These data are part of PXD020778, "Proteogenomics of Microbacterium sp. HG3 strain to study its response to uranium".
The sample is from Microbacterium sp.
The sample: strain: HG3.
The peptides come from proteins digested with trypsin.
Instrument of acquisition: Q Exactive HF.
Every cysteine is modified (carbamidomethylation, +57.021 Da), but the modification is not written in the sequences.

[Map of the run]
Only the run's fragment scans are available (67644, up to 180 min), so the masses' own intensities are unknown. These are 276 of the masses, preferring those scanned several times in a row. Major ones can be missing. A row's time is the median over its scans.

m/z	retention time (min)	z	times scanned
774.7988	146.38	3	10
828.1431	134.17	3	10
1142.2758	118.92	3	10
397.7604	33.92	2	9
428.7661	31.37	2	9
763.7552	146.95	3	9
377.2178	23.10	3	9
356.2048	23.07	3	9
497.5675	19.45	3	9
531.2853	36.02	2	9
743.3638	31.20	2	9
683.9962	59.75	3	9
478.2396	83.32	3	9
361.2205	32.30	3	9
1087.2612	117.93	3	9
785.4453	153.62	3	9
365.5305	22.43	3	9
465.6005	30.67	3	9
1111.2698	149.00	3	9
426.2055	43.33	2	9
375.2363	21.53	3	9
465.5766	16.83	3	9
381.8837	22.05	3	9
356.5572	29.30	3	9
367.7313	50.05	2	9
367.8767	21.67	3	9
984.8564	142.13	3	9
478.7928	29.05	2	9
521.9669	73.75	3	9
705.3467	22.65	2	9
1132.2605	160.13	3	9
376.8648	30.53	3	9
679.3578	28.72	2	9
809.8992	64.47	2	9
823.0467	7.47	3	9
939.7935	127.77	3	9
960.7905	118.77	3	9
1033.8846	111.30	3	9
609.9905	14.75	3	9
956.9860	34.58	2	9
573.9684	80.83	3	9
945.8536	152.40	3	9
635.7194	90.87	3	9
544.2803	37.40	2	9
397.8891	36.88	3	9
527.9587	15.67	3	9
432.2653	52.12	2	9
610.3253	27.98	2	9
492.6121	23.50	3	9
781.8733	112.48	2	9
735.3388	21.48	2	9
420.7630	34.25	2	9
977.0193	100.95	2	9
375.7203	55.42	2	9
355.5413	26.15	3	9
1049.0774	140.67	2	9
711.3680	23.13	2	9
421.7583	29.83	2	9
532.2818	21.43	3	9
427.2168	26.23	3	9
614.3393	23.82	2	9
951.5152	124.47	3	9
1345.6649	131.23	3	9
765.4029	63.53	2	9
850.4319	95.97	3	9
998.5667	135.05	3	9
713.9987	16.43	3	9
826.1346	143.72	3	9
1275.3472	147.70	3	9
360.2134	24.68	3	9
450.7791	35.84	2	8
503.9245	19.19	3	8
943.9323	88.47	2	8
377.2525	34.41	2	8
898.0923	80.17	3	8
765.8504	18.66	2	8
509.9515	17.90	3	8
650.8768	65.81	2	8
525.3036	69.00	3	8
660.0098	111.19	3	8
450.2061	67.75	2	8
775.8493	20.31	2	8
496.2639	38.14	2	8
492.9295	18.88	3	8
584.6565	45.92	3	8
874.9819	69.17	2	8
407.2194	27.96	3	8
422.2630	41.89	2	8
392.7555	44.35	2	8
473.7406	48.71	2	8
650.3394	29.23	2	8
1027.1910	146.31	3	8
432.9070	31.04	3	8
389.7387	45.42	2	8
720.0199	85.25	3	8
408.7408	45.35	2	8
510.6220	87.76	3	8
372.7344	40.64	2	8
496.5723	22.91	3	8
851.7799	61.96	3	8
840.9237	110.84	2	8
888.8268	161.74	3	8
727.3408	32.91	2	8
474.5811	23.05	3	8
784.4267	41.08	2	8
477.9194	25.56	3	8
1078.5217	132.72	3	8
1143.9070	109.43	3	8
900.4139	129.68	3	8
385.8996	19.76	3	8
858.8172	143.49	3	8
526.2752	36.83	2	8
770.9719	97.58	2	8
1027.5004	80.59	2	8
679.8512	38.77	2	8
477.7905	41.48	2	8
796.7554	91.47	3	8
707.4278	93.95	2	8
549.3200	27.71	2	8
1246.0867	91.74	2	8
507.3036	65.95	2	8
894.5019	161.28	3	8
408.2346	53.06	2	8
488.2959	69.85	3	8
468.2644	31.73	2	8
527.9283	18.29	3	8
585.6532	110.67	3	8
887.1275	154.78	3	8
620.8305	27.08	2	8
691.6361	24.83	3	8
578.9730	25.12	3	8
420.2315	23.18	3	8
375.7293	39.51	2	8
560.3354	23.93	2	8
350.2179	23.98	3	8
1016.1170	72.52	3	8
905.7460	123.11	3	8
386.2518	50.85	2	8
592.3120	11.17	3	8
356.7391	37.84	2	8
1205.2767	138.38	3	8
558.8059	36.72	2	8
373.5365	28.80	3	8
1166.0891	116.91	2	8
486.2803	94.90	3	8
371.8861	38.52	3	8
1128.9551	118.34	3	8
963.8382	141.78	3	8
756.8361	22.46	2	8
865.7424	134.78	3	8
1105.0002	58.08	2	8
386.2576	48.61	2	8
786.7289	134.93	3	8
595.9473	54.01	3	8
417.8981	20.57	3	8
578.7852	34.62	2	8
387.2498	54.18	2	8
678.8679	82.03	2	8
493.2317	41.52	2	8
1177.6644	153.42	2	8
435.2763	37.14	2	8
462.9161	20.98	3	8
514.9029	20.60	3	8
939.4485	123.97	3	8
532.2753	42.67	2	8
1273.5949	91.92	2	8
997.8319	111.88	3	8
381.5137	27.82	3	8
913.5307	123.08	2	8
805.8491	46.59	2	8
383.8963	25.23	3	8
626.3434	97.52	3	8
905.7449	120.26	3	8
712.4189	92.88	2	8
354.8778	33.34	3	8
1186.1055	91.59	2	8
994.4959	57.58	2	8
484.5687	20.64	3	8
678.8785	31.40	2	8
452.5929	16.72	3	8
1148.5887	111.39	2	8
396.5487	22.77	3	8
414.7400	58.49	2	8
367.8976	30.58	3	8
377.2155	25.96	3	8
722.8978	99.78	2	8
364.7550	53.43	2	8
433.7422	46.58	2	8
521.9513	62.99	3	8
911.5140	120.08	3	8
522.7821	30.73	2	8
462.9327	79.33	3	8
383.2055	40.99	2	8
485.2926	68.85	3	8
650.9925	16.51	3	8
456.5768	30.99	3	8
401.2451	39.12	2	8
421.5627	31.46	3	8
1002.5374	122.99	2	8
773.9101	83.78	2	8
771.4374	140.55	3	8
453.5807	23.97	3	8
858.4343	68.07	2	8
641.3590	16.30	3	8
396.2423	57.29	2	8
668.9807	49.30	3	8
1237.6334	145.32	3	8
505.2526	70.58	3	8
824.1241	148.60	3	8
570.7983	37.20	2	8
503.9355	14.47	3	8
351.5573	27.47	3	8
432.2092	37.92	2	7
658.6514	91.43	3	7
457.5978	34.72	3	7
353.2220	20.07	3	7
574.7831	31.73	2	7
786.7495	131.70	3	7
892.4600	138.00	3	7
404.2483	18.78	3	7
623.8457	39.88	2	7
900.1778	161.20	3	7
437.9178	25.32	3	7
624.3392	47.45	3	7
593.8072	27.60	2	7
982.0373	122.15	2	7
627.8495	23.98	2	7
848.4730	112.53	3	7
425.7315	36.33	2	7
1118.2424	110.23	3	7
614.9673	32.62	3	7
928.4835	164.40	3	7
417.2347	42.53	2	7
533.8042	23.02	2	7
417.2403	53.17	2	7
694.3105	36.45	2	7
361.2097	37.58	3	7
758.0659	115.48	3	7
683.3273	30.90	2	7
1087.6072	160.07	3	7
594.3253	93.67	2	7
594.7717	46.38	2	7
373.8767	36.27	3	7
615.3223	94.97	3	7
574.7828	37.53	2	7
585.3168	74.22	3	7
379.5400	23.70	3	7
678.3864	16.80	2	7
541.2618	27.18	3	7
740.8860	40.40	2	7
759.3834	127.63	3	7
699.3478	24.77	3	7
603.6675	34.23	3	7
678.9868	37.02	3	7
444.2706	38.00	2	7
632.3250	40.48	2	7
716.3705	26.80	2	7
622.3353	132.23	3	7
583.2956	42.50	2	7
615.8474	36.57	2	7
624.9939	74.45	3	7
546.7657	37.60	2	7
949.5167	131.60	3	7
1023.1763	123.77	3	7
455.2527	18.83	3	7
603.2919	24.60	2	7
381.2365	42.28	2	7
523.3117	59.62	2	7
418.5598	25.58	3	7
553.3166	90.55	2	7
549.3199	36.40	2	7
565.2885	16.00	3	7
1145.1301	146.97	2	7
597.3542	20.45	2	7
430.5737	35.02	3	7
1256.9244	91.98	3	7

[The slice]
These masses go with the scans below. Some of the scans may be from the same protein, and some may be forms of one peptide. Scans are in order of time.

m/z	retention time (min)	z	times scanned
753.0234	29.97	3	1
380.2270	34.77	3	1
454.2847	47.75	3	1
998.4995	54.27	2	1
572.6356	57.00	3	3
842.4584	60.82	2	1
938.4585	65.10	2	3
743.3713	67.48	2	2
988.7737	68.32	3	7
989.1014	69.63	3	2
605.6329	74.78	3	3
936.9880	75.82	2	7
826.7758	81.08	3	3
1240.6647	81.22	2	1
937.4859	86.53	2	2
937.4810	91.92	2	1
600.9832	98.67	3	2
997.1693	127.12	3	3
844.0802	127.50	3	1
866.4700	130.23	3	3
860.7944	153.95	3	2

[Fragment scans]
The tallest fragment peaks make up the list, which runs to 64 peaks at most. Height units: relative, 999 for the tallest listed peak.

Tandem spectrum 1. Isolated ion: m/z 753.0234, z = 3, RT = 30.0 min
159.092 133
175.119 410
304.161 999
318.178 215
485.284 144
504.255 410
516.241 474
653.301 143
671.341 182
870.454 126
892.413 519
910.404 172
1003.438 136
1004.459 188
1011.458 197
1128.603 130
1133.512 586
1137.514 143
Peak labels: y_1 +R at 175.119 | y_2 +E at 304.161 | y_4 +PD at 516.241 | y_5 +H at 653.301 | y_7 +EQ at 910.404 | y_8 +T at 1011.458 | b_7 at 671.341 | b_11 at 1133.512
ID: VGGATREFDAEITEQHPDER (prob. 90%)
Likely co-fragmented peptide: LLERDHEEDVQASTEWGNK (3+, m/z 752.69): y_3 at 318.178 | y_4 at 504.255 | y_8 at 892.413 | b_9 at 1137.514

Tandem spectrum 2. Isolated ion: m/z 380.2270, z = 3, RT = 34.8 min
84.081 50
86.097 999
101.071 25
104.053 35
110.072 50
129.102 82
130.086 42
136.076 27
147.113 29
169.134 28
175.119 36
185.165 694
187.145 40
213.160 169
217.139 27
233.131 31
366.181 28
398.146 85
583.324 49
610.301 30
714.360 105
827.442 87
Peak labels: y_1 +K at 147.113 | y_5 at 583.324 | y_6 +M at 714.360 | y_7 +L at 827.442 | b_2 +VI at 213.160 | y_1-H2O at 129.102 | y_1-NH3 at 130.086 | a_2 at 185.165 | int(MEH) at 398.146 | immonium K-NH3 at 84.081 | immonium L/I at 86.097 | immonium M at 104.053 | immonium H at 110.072
ID: VIVLMEHVAK (prob. 99%)
From: CoA transferase subunit B (NMQ05_10160, A0ACD4B1T3, Microbacterium maritypicum)

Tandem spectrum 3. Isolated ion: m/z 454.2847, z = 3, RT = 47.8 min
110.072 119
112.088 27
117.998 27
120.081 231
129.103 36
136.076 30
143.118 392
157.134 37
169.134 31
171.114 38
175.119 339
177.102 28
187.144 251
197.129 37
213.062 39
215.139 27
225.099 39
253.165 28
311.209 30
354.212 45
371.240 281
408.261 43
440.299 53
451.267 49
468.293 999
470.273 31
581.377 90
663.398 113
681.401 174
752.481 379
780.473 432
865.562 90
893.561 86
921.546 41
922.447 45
Peak labels: y_1 +R at 175.119 | y_3 +PV at 371.240 | y_4 +P at 468.293 | y_5 +L at 581.377 | y_9 at 921.546 | b_2 +GI at 171.114 | b_4 +LR at 440.299 | b_7 +PGS at 681.401 | b_8 +V at 780.473 | b_9 +L at 893.561 | y_3-NH3 at 354.212 | y_4-NH3 at 451.267 | b_7-H2O at 663.398 | a_2 at 143.118 | a_8 at 752.481 | a_9 at 865.562 | int(PV-CO) at 169.134 | int(PV) at 197.129 | immonium R-NH3 at 112.088
ID: GILRPGSVLPPVR (prob. 99%)

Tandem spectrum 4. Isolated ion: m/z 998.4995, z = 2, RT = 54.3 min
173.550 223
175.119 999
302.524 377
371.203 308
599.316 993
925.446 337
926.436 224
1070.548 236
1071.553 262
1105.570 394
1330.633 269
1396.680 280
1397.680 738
Peak labels: y_1 +R at 175.119 | y_9 at 925.446 | y_14 at 1396.680 | b_3 +RVD at 371.203 | b_5 +LD at 599.316 | b_10 at 1070.548 | b_10 M+1 at 1071.553 | y_14 M+1 at 1397.680
ID: RVDLDGVTVDAGAESYATR at M+1 (prob. 60%); or another sequence or form (prob. 40%)

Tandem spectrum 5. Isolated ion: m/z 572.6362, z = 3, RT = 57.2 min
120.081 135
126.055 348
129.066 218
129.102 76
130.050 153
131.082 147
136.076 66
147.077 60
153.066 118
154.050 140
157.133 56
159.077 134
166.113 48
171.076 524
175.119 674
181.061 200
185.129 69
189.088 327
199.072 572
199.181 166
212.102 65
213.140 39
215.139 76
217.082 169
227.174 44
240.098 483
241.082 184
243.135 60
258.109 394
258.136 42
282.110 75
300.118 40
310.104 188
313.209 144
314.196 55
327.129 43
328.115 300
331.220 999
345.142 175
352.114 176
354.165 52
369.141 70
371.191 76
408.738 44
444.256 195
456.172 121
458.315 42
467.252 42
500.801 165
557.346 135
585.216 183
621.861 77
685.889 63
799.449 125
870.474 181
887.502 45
Peak labels: y_1 +R at 175.119 | y_2 +R at 331.220 | y_2²⁺ at 166.113 | y_7²⁺ at 408.738 | y_8 +A at 887.502 | y_8²⁺ at 444.256 | y_9²⁺ +I at 500.801 | y_10²⁺ +L at 557.346 | y_11²⁺ +E at 621.861 | y_12²⁺ +Q at 685.889 | b_2 +ES at 217.082 | y_2-H2O at 313.209 | y_2-NH3 at 314.196 | y_7-NH3 at 799.449 | y_8-NH3 at 870.474 | b_2-H2O at 199.072 | b_3-H2O at 328.115 | b_4-H2O at 456.172 | b_5-H2O at 585.216 | a_2 at 189.088 | int(AG) at 129.066 | int(GT-CO) at 131.082 | int(IA-CO) at 157.133 | int(GT) at 159.077 | int(IA) at 185.129 | int(LI-CO) at 199.181 | int(TL) at 215.139 | int(LI) at 227.174 | int(EQ-H2O) at 240.098 | int(EL) at 243.135 | int(EQ) at 258.109 | int(SEQ-H2O) at 327.129 | int(SEQ) at 345.142 | int(QEL) at 371.191
ID: ESEQELIAGTLVDRR (prob. 99%)

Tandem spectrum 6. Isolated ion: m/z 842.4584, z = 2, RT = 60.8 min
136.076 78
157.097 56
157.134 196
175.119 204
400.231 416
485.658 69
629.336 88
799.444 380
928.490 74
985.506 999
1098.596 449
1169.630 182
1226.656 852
Peak labels: y_1 +R at 175.119 | y_3 +PQ at 400.231 | y_5 +TQ at 629.336 | y_7 +GL at 799.444 | y_8 +E at 928.490 | y_9 +G at 985.506 | y_10 +L at 1098.596 | y_11 +A at 1169.630 | y_12 +G at 1226.656 | b_2 +VG at 157.097
ID: VGSTLGALGEGLTQPQR (prob. 99%)

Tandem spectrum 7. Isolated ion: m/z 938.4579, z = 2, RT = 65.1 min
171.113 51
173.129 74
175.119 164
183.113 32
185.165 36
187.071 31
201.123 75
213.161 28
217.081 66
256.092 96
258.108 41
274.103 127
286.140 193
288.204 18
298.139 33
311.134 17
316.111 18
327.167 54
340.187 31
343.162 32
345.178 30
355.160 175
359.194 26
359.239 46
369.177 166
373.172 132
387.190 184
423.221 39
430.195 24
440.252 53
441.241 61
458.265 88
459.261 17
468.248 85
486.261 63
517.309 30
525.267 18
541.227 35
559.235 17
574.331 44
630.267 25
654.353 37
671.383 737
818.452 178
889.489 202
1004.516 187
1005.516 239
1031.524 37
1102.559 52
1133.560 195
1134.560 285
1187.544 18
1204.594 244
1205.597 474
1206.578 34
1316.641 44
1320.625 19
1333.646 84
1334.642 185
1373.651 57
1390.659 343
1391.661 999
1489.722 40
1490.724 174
Peak labels: y_1 +R at 175.119 | y_2 +I at 288.204 | y_3 +A at 359.239 | y_5 +GT at 517.309 | y_6 +G at 574.331 | y_7 +P at 671.383 | y_8 +F at 818.452 | y_9 +A at 889.489 | y_10 +D at 1004.516 | y_11 +E at 1133.560 | y_12 +A at 1204.594 | y_13 +E at 1333.646 | y_14 +G at 1390.659 | y_15 +V at 1489.722 | b_2 +IG at 171.113 | b_3 +D at 286.140 | b_4 +T at 387.190 | b_5 +V at 486.261 | y_7-NH3 at 654.353 | b_4-H2O at 369.177 | b_5-H2O at 468.248 | b_6-H2O at 525.267 | a_4 at 359.194 | int(TV-CO) at 173.129 | int(TV-H2O) at 183.113 | int(GE) at 187.071 | int(TV) at 201.123 | int(DT) at 217.081 | int(GDT-H2O) at 256.092 | int(GEA) at 258.108 | int(GDT) at 274.103 | int(AED) at 316.111 | int(GDTV) at 373.172
ID: IGDTVGEAEDAFPGGTAIR (prob. 99%)

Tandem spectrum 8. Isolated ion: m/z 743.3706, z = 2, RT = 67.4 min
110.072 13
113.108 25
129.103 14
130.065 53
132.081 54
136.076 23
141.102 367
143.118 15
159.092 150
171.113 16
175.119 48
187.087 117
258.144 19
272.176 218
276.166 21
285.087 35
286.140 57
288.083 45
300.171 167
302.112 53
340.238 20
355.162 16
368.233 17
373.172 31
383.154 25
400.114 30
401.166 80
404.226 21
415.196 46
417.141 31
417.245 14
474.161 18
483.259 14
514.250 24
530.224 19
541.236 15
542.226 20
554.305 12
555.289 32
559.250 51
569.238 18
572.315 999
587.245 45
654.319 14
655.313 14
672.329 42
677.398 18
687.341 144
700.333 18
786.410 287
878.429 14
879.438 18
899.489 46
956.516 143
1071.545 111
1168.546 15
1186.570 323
Peak labels: y_1 +R at 175.119 | y_2 +T at 276.166 | y_3 +Q at 404.226 | y_5 +PA at 572.315 | y_6 +D at 687.341 | y_7 +V at 786.410 | y_8 +I at 899.489 | y_9 +G at 956.516 | y_10 +D at 1071.545 | y_11 +D at 1186.570 | b_2 +LW at 300.171 | b_3 +D at 415.196 | b_4 +D at 530.224 | b_5 +G at 587.245 | b_6 +I at 700.333 | y_5-H2O at 554.305 | y_5-NH3 at 555.289 | b_5-H2O at 569.238 | a_2 at 272.176 | a_5 at 559.250 | int(GI-CO) at 143.118 | int(GI) at 171.113 | int(DGI) at 286.140 | int(DDG) at 288.083 | int(WD) at 302.112 | int(DDGI) at 401.166 | int(WDD) at 417.141 | int(WDDG) at 474.161 | immonium W at 159.092
ID: LWDDGIVDPAQTR (prob. 99%)

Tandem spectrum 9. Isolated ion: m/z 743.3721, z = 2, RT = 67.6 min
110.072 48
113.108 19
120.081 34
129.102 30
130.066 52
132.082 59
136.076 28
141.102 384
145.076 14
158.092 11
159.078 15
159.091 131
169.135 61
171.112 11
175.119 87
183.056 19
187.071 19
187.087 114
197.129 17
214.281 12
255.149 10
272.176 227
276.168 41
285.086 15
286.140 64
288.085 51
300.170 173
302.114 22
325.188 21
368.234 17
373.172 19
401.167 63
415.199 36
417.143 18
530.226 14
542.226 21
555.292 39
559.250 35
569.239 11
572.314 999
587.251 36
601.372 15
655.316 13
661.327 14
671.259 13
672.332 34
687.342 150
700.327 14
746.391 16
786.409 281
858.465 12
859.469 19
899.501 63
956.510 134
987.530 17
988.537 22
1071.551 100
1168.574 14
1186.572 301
The same precursor as scan 8 and at about the same time. The peaks in common include that scan's y_2, y_5, y_6, y_7, y_8, y_9, y_10 and y_11.
Peak labels: y_1 +R at 175.119 | y_2 +T at 276.168 | y_5 +PAQ at 572.314 | y_6 +D at 687.342 | y_7 +V at 786.409 | y_8 +I at 899.501 | y_9 +G at 956.510 | y_10 +D at 1071.551 | y_11 +D at 1186.572 | b_2 +LW at 300.170 | b_3 +D at 415.199 | b_4 +D at 530.226 | b_5 +G at 587.251 | b_6 +I at 700.327 | y_1-NH3 at 158.092 | y_5-NH3 at 555.292 | y_11-H2O at 1168.574 | b_5-H2O at 569.239 | a_2 at 272.176 | a_5 at 559.250 | a_6 at 672.332 | int(GI) at 171.112 | int(DGI) at 286.140 | int(DDG) at 288.085 | int(WD) at 302.114 | int(DDGI) at 401.167 | int(WDD) at 417.143 | immonium W at 159.091
ID: LWDDGIVDPAQTR (prob. 99%)

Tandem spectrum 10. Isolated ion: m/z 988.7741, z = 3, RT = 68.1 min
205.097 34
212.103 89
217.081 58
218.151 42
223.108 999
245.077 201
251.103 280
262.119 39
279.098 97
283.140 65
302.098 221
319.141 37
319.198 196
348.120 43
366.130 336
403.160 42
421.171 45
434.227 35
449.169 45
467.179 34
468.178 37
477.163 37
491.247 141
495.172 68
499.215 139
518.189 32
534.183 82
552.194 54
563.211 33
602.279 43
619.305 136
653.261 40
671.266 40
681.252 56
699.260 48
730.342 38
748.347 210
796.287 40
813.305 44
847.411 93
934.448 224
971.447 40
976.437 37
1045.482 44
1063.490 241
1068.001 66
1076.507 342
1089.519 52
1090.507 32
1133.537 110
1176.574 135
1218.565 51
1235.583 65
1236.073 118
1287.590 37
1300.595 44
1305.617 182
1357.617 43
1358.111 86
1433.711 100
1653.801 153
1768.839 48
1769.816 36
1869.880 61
Peak labels: y_2 +AK at 218.151 | y_3 +T at 319.198 | y_4 +D at 434.227 | y_5 +G at 491.247 | y_6 +Q at 619.305 | y_7 +E at 748.347 | y_8 +V at 847.411 | y_9 +S at 934.448 | y_10 +E at 1063.490 | y_11 +I at 1176.574 | y_12 +E at 1305.617 | y_13 +K at 1433.711 | y_15 +GY at 1653.801 | y_16 +D at 1768.839 | y_17 +T at 1869.880 | y_20²⁺ +PNA at 1076.507 | y_21²⁺ +N at 1133.537 | y_23²⁺ +GF at 1235.583 | y_25²⁺ +DE at 1357.617 | b_2 +SY at 251.103 | b_3 +D at 366.130 | b_4 +E at 495.172 | b_5 +G at 552.194 | b_6 +F at 699.260 | b_7 +N at 813.305 | y_6-NH3 at 602.279 | y_7-H2O at 730.342 | y_10-H2O at 1045.482 | y_20-NH3²⁺ at 1068.001 | b_3-H2O at 348.120 | b_4-H2O at 477.163 | b_5-H2O at 534.183 | b_6-H2O at 681.252 | a_2 at 223.108 | a_4 at 467.179 | a_6 at 671.266 | int(GF) at 205.097 | int(NP) at 212.103 | int(TD) at 217.081 | int(DE) at 245.077 | int(FN) at 262.119 | int(YD) at 279.098 | int(PNA) at 283.140 | int(DEG) at 302.098 | int(GFN) at 319.141 | int(DEGF) at 449.169 | int(PNATD) at 499.215 | y_25²⁺ M+1 at 1358.111
ID: SYDEGFNPNATDGYKEIESVEQGDTAK (prob. 99%)

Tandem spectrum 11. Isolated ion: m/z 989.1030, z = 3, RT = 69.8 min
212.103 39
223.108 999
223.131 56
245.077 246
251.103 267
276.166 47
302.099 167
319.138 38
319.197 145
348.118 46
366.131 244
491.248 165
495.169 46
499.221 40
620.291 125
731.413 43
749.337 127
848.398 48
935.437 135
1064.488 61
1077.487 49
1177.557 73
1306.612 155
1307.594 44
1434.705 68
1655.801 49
Against scan 10, the neutral mass is about 0.99 Da heavier. Recurring here: that scan's b_2, b_3, b_4, y_3 and y_5. Shifted by that mass: that scan's y_6 to 620.291, y_7 to 749.337, y_8 to 848.398, y_9 to 935.437, y_10 to 1064.488.
Peak labels: y_3 +TAK at 319.197 | y_5 +GD at 491.248 | y_6 +Q[Deamidated] at 620.291 | y_7 +E at 749.337 | y_8 +V at 848.398 | y_9 +S at 935.437 | y_10 +E at 1064.488 | y_11 +I at 1177.557 | y_12 +E at 1306.612 | y_13 +K at 1434.705 | b_2 +SY at 251.103 | b_3 +D at 366.131 | b_4 +E at 495.169 | b_3-H2O at 348.118 | a_2 at 223.108 | int(NP) at 212.103 | int(DE) at 245.077 | int(DEG) at 302.099
ID: SYDEGFNPNATDGYKEIESVEQ[Deamidated]GDTAK (prob. 99%)

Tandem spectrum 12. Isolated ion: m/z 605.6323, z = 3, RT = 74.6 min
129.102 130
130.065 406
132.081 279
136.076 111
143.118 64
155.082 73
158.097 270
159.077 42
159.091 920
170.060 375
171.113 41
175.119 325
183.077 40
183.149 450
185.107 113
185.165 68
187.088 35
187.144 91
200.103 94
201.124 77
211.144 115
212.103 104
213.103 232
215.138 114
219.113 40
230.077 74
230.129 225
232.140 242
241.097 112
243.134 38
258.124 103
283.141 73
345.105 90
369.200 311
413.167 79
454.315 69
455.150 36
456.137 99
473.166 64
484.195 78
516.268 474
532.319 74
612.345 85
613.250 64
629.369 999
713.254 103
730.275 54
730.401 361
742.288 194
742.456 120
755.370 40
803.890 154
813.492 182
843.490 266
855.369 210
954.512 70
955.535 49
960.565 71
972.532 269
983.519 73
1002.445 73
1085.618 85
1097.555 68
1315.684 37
Peak labels: y_1 +R at 175.119 | y_2 +G at 232.140 | y_3 +H at 369.200 | y_4 +F at 516.268 | y_6 +TL at 730.401 | y_7 +L at 843.490 | y_8 +E at 972.532 | y_9 +I at 1085.618 | b_2 +WA at 258.124 | b_6 at 730.275 | y_8-H2O at 954.512 | b_6-NH3 at 713.254 | a_2 at 230.129 | int(DND) at 345.105 | int(QDND) at 473.166 | immonium W at 159.091
ID: WAQDNDIELTLFHGR (prob. 99%)

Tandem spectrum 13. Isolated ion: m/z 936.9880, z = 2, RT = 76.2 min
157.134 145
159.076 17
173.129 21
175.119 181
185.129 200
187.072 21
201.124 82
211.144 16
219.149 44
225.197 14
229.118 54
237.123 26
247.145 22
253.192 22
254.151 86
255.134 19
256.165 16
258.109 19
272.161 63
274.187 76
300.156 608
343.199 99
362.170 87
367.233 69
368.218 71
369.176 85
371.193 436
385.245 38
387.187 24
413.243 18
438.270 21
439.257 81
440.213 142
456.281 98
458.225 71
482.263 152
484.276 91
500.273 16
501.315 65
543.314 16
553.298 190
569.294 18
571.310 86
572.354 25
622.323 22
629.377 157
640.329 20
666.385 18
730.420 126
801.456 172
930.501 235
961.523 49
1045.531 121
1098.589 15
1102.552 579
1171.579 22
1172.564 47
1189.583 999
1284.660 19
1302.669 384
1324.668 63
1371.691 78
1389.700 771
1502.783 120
Peak labels: y_1 +R at 175.119 | y_2 +V at 274.187 | y_4 +NI at 501.315 | y_5 +A at 572.354 | y_6 +G at 629.377 | y_7 +T at 730.420 | y_8 +A at 801.456 | y_9 +E at 930.501 | y_10 +D at 1045.531 | y_11 +G at 1102.552 | y_12 +S at 1189.583 | y_13 +L at 1302.669 | y_14 +S at 1389.700 | y_15 +L at 1502.783 | b_2 +AL at 185.129 | b_3 +D at 300.156 | b_4 +A at 371.193 | b_5 +L at 484.276 | b_6 +S at 571.310 | y_12-H2O at 1171.579 | y_12-NH3 at 1172.564 | y_13-H2O at 1284.660 | y_14-H2O at 1371.691 | b_6-H2O at 553.298 | b_7-H2O at 666.385 | a_2 at 157.134 | a_3 at 272.161 | a_4 at 343.199 | a_5 at 456.281 | a_6 at 543.314 | int(TG) at 159.076 | int(LS-CO) at 173.129 | int(DA) at 187.072 | int(LS) at 201.124 | int(LD) at 229.118 | int(ALSL) at 385.245 | int(DALS) at 387.187 | int(LDAL) at 413.243
ID: ALDALSLSGDEATGANIVR (prob. 99%)

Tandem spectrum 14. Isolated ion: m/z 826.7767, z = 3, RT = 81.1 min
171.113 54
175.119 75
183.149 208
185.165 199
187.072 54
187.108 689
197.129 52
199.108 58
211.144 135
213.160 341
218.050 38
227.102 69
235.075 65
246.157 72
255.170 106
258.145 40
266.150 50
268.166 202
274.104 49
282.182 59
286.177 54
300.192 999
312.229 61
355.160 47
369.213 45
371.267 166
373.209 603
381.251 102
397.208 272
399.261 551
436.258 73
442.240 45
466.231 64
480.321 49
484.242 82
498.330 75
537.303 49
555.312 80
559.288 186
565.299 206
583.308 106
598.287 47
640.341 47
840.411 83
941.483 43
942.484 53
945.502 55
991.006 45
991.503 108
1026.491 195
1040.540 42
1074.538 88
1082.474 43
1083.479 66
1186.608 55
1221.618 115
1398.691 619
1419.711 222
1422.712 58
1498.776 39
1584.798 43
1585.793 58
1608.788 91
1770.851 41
Peak labels: y_3 +PEK at 373.209 | y_4 +W at 559.288 | y_9 at 1186.608 | y_11 +PD at 1398.691 | y_13 +SV at 1584.798 | y_15 +GE at 1770.851 | y_17²⁺ +PL at 991.006 | y_18²⁺ +V at 1040.540 | b_2 +SV at 187.108 | b_3 +L at 300.192 | b_4 +V at 399.261 | b_5 +V at 498.330 | y_2-H2O at 258.145 | b_3-H2O at 282.182 | b_4-H2O at 381.251 | b_5-H2O at 480.321 | a_4 at 371.267 | int(LG) at 171.113 | int(PL-CO) at 183.149 | int(VL-CO) at 185.165 | int(GE) at 187.072 | int(VP) at 197.129 | int(PE-CO) at 199.108 | int(PL) at 211.144 | int(VL) at 213.160 | int(PE) at 227.102 | int(PLG) at 268.166 | int(GES) at 274.104 | int(VLV) at 312.229 | int(PLGE) at 397.208 | int(PLGES) at 484.242 | int(PLGESV) at 583.308 | int(PDEQK) at 598.287 | y_13 M+1 at 1585.793
ID: SVLVVPLGESVPDEQKEIWPEK (prob. 99%)
Likely co-fragmented peptide: RGEVPTPDDDLQADMYELADAR (3+, m/z 826.38): y_1 at 175.119 | y_2 at 246.157 | b_4 at 442.240 | b_6 at 640.341 | b_10 at 1082.474 | y_9 at 1083.479

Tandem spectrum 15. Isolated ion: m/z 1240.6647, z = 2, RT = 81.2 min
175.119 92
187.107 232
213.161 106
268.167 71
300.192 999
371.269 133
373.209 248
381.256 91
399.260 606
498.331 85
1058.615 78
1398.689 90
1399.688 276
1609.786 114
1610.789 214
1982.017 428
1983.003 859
Peak labels: y_3 +PEK at 373.209 | y_11 at 1398.689 | b_2 +SV at 187.107 | b_3 +L at 300.192 | b_4 +V at 399.260 | b_5 +V at 498.331 | int(VL) at 213.161 | int(PLG) at 268.167 | y_11 M+1 at 1399.688
ID: SVLVVPLGESVPDEQKEIWPEK at M+2 (prob. 90%)

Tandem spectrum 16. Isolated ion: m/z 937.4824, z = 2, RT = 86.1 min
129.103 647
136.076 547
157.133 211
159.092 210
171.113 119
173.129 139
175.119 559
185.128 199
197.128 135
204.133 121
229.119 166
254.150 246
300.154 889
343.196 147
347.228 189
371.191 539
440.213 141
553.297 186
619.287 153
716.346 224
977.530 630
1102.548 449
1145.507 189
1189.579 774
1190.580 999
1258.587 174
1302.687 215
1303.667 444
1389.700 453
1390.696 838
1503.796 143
Peak labels: y_1 +R at 175.119 | y_11 at 1102.548 | y_12 +S at 1189.579 | y_14 +SL at 1389.700 | b_2 +AL at 185.128 | b_3 +D at 300.154 | b_4 +A at 371.191 | b_6-H2O at 553.297 | a_2 at 157.133 | a_4 at 343.196 | int(LD) at 229.119 | y_12 M+1 at 1190.580 | y_14 M+1 at 1390.696
ID: ALDALSLSGDEATGANIVR at M+1 (prob. 65%); or another sequence or form (prob. 35%)

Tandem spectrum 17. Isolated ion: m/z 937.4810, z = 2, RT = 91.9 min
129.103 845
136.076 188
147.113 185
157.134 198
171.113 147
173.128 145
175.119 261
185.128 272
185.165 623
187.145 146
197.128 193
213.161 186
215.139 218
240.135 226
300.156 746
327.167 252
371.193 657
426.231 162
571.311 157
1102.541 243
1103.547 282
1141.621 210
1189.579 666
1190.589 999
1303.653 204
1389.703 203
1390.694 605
Relative to scan 13, this peptide measures about 0.99 Da heavier. Recurring here: that scan's b_2, b_3, b_4, b_6 and y_1. Shifted by that mass: that scan's y_11 to 1103.547, y_13 to 1303.653, y_14 to 1390.694.
Peak labels: y_1 +R at 175.119 | y_11 at 1103.547 | y_13 +LS at 1303.653 | y_14 +S at 1390.694 | b_2 +AL at 185.128 | b_3 +D at 300.156 | b_4 +A at 371.193 | b_6 +LS at 571.311 | a_2 at 157.134 | int(IV-CO) at 185.165 | int(IV) at 213.161
ID: ALDALSLSGDEATGAN[Deamidated]IVR (prob. 65%); or another sequence or form (prob. 35%)

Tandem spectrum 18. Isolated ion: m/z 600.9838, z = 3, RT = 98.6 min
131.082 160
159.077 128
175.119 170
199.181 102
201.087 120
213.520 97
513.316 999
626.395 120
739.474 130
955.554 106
Peak labels: y_1 +R at 175.119 | y_4 +PQI at 513.316 | y_5 +I at 626.395 | y_6 +L at 739.474 | y_8 +ES at 955.554 | b_2 +SA at 159.077 | a_2 at 131.082 | int(AE) at 201.087
ID: SADSTAELAESLIPQIR (prob. 90%)
From: DUF4245 domain-containing protein (NMQ05_12095, A0ACD4B2U9, Microbacterium maritypicum)

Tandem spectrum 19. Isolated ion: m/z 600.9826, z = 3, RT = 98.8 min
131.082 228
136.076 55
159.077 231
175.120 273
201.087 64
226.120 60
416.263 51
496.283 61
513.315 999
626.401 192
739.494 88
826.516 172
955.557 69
The same precursor as scan 18 and at about the same time. Recurring here: that scan's b_2, y_1, y_4, y_5 and y_8.
Peak labels: y_1 +R at 175.120 | y_3 +QI at 416.263 | y_4 +P at 513.315 | y_5 +I at 626.401 | y_6 +L at 739.494 | y_7 +S at 826.516 | y_8 +E at 955.557 | b_2 +SA at 159.077 | y_4-NH3 at 496.283 | a_2 at 131.082 | int(AE) at 201.087 | int(PQ) at 226.120
ID: SADSTAELAESLIPQIR (prob. 99%)
From: DUF4245 domain-containing protein (NMQ05_12095, A0ACD4B2U9, Microbacterium maritypicum)

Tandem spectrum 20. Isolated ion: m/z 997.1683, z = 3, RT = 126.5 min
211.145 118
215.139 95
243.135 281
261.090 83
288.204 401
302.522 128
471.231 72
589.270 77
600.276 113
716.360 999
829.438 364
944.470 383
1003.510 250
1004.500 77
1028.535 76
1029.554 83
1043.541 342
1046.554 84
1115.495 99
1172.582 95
Peak labels: y_2 +IR at 288.204 | y_6 at 716.360 | y_7 +I at 829.438 | y_8 +D at 944.470 | y_9 +V at 1043.541 | y_10 +E at 1172.582 | b_10 at 1046.554 | b_10-H2O at 1028.535 | int(IP) at 211.145 | int(ME) at 261.090 | int(PLME) at 471.231 | int(PLMEE) at 600.276
ID: QTSFAAVEVIPLMEEATEVDIPESDIR (prob. 90%)

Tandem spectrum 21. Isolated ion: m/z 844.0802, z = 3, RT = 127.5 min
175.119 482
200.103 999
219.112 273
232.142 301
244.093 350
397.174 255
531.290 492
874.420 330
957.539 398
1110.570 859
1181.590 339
Peak labels: y_1 +R at 175.119 | y_2 +G at 232.142 | y_5 +AVE at 531.290 | y_8 +DLD at 874.420 | y_10 +HV at 1110.570 | y_11 +A at 1181.590 | b_3 +GDA at 244.093 | int(AQ) at 200.103 | int(FA) at 219.112
ID: GDAQLFAALADEFAHVDLDAVEGR (prob. 90%)

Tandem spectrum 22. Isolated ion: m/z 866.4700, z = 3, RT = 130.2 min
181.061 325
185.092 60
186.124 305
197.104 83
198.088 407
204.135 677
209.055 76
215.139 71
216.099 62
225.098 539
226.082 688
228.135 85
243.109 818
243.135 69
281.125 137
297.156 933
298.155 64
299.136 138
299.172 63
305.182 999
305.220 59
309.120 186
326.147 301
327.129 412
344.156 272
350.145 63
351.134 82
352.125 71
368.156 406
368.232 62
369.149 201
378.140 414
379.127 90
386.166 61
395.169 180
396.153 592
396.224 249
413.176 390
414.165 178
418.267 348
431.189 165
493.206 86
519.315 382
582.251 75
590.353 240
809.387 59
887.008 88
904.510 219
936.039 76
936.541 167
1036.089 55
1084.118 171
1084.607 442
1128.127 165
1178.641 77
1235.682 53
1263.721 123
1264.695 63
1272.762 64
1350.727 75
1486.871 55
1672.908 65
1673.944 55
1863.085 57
Peak labels: y_2 +GK at 204.135 | y_3 +T at 305.182 | y_4 +L at 418.267 | y_5 +T at 519.315 | y_6 +A at 590.353 | y_9 +SNL at 904.510 | y_12 +RLV at 1272.762 | y_14 +VD at 1486.871 | y_16 +AD at 1672.908 | y_18²⁺ +VV at 936.039 | y_21²⁺ +PAQ at 1084.118 | b_2 +QN at 243.109 | b_3 +T at 344.156 | b_4 +S at 431.189 | y_2-H2O at 186.124 | b_2-H2O at 225.098 | b_2-NH3 at 226.082 | b_3-H2O at 326.147 | b_3-NH3 at 327.129 | b_4-H2O at 413.176 | b_4-NH3 at 414.165 | b_6-NH3 at 582.251 | b_8-NH3 at 809.387 | int(SP) at 185.092 | int(NT-H2O) at 198.088 | int(TL) at 215.139 | int(NT) at 216.099 | int(QV) at 228.135 | int(PAQ) at 297.156 | int(AQV) at 299.172 | int(PAQV) at 396.224 | y_18²⁺ M+1 at 936.541
ID: QNTSPAQVVADVDRLVSNLATLTGK (prob. 99%)

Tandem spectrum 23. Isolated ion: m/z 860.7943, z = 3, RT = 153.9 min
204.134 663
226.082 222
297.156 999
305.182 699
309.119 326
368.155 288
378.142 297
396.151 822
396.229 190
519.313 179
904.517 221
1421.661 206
Relative to scan 22, this peptide measures about 17.03 Da lighter. Recurring here: scan 22's y_2, y_3, y_5 and y_9. Moved by the same mass: scan 22's b_2 to 226.082.
Peak labels: y_2 +GK at 204.134 | y_3 +T at 305.182 | y_5 +TL at 519.313 | y_9 at 904.517 | b_2 +[Gln->pyro-Glu]-QN at 226.082 | b_3-H2O at 309.119 | b_4-H2O at 396.151 | int(PAQ) at 297.156
ID: [Gln->pyro-Glu]-QNTSPAQVVADVDRLVSNLATLTGK (prob. 60%); or another sequence or form (prob. 40%)

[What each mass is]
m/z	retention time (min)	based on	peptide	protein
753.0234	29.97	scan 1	VGGATREFDAEITEQHPDER	-
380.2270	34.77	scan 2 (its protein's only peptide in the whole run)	VIVLMEHVAK	CoA transferase subunit B (A0ACD4B1T3) (rests on one peptide)
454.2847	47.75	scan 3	GILRPGSVLPPVR	-
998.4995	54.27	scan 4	RVDLDGVTVDAGAESYATR at M+1 (uncertain)	-
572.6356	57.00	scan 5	ESEQELIAGTLVDRR	-
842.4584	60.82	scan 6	VGSTLGALGEGLTQPQR	-
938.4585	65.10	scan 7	IGDTVGEAEDAFPGGTAIR	-
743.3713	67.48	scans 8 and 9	LWDDGIVDPAQTR	-
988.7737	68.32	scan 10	SYDEGFNPNATDGYKEIESVEQGDTAK	-
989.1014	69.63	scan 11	SYDEGFNPNATDGYKEIESVEQ[Deamidated]GDTAK	-
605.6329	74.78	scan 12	WAQDNDIELTLFHGR	-
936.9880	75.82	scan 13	ALDALSLSGDEATGANIVR	-
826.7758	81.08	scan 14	SVLVVPLGESVPDEQKEIWPEK	-
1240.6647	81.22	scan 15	SVLVVPLGESVPDEQKEIWPEK at M+2	-
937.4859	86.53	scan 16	ALDALSLSGDEATGANIVR at M+1 (uncertain)	-
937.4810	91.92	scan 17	ALDALSLSGDEATGAN[Deamidated]IVR (uncertain)	-
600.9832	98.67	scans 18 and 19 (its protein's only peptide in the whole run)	SADSTAELAESLIPQIR	DUF4245 domain-containing protein (A0ACD4B2U9) (rests on one peptide)
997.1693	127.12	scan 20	QTSFAAVEVIPLMEEATEVDIPESDIR	-
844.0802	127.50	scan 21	GDAQLFAALADEFAHVDLDAVEGR	-
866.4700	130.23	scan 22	QNTSPAQVVADVDRLVSNLATLTGK	-
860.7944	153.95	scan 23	[Gln->pyro-Glu]-QNTSPAQVVADVDRLVSNLATLTGK (uncertain)	-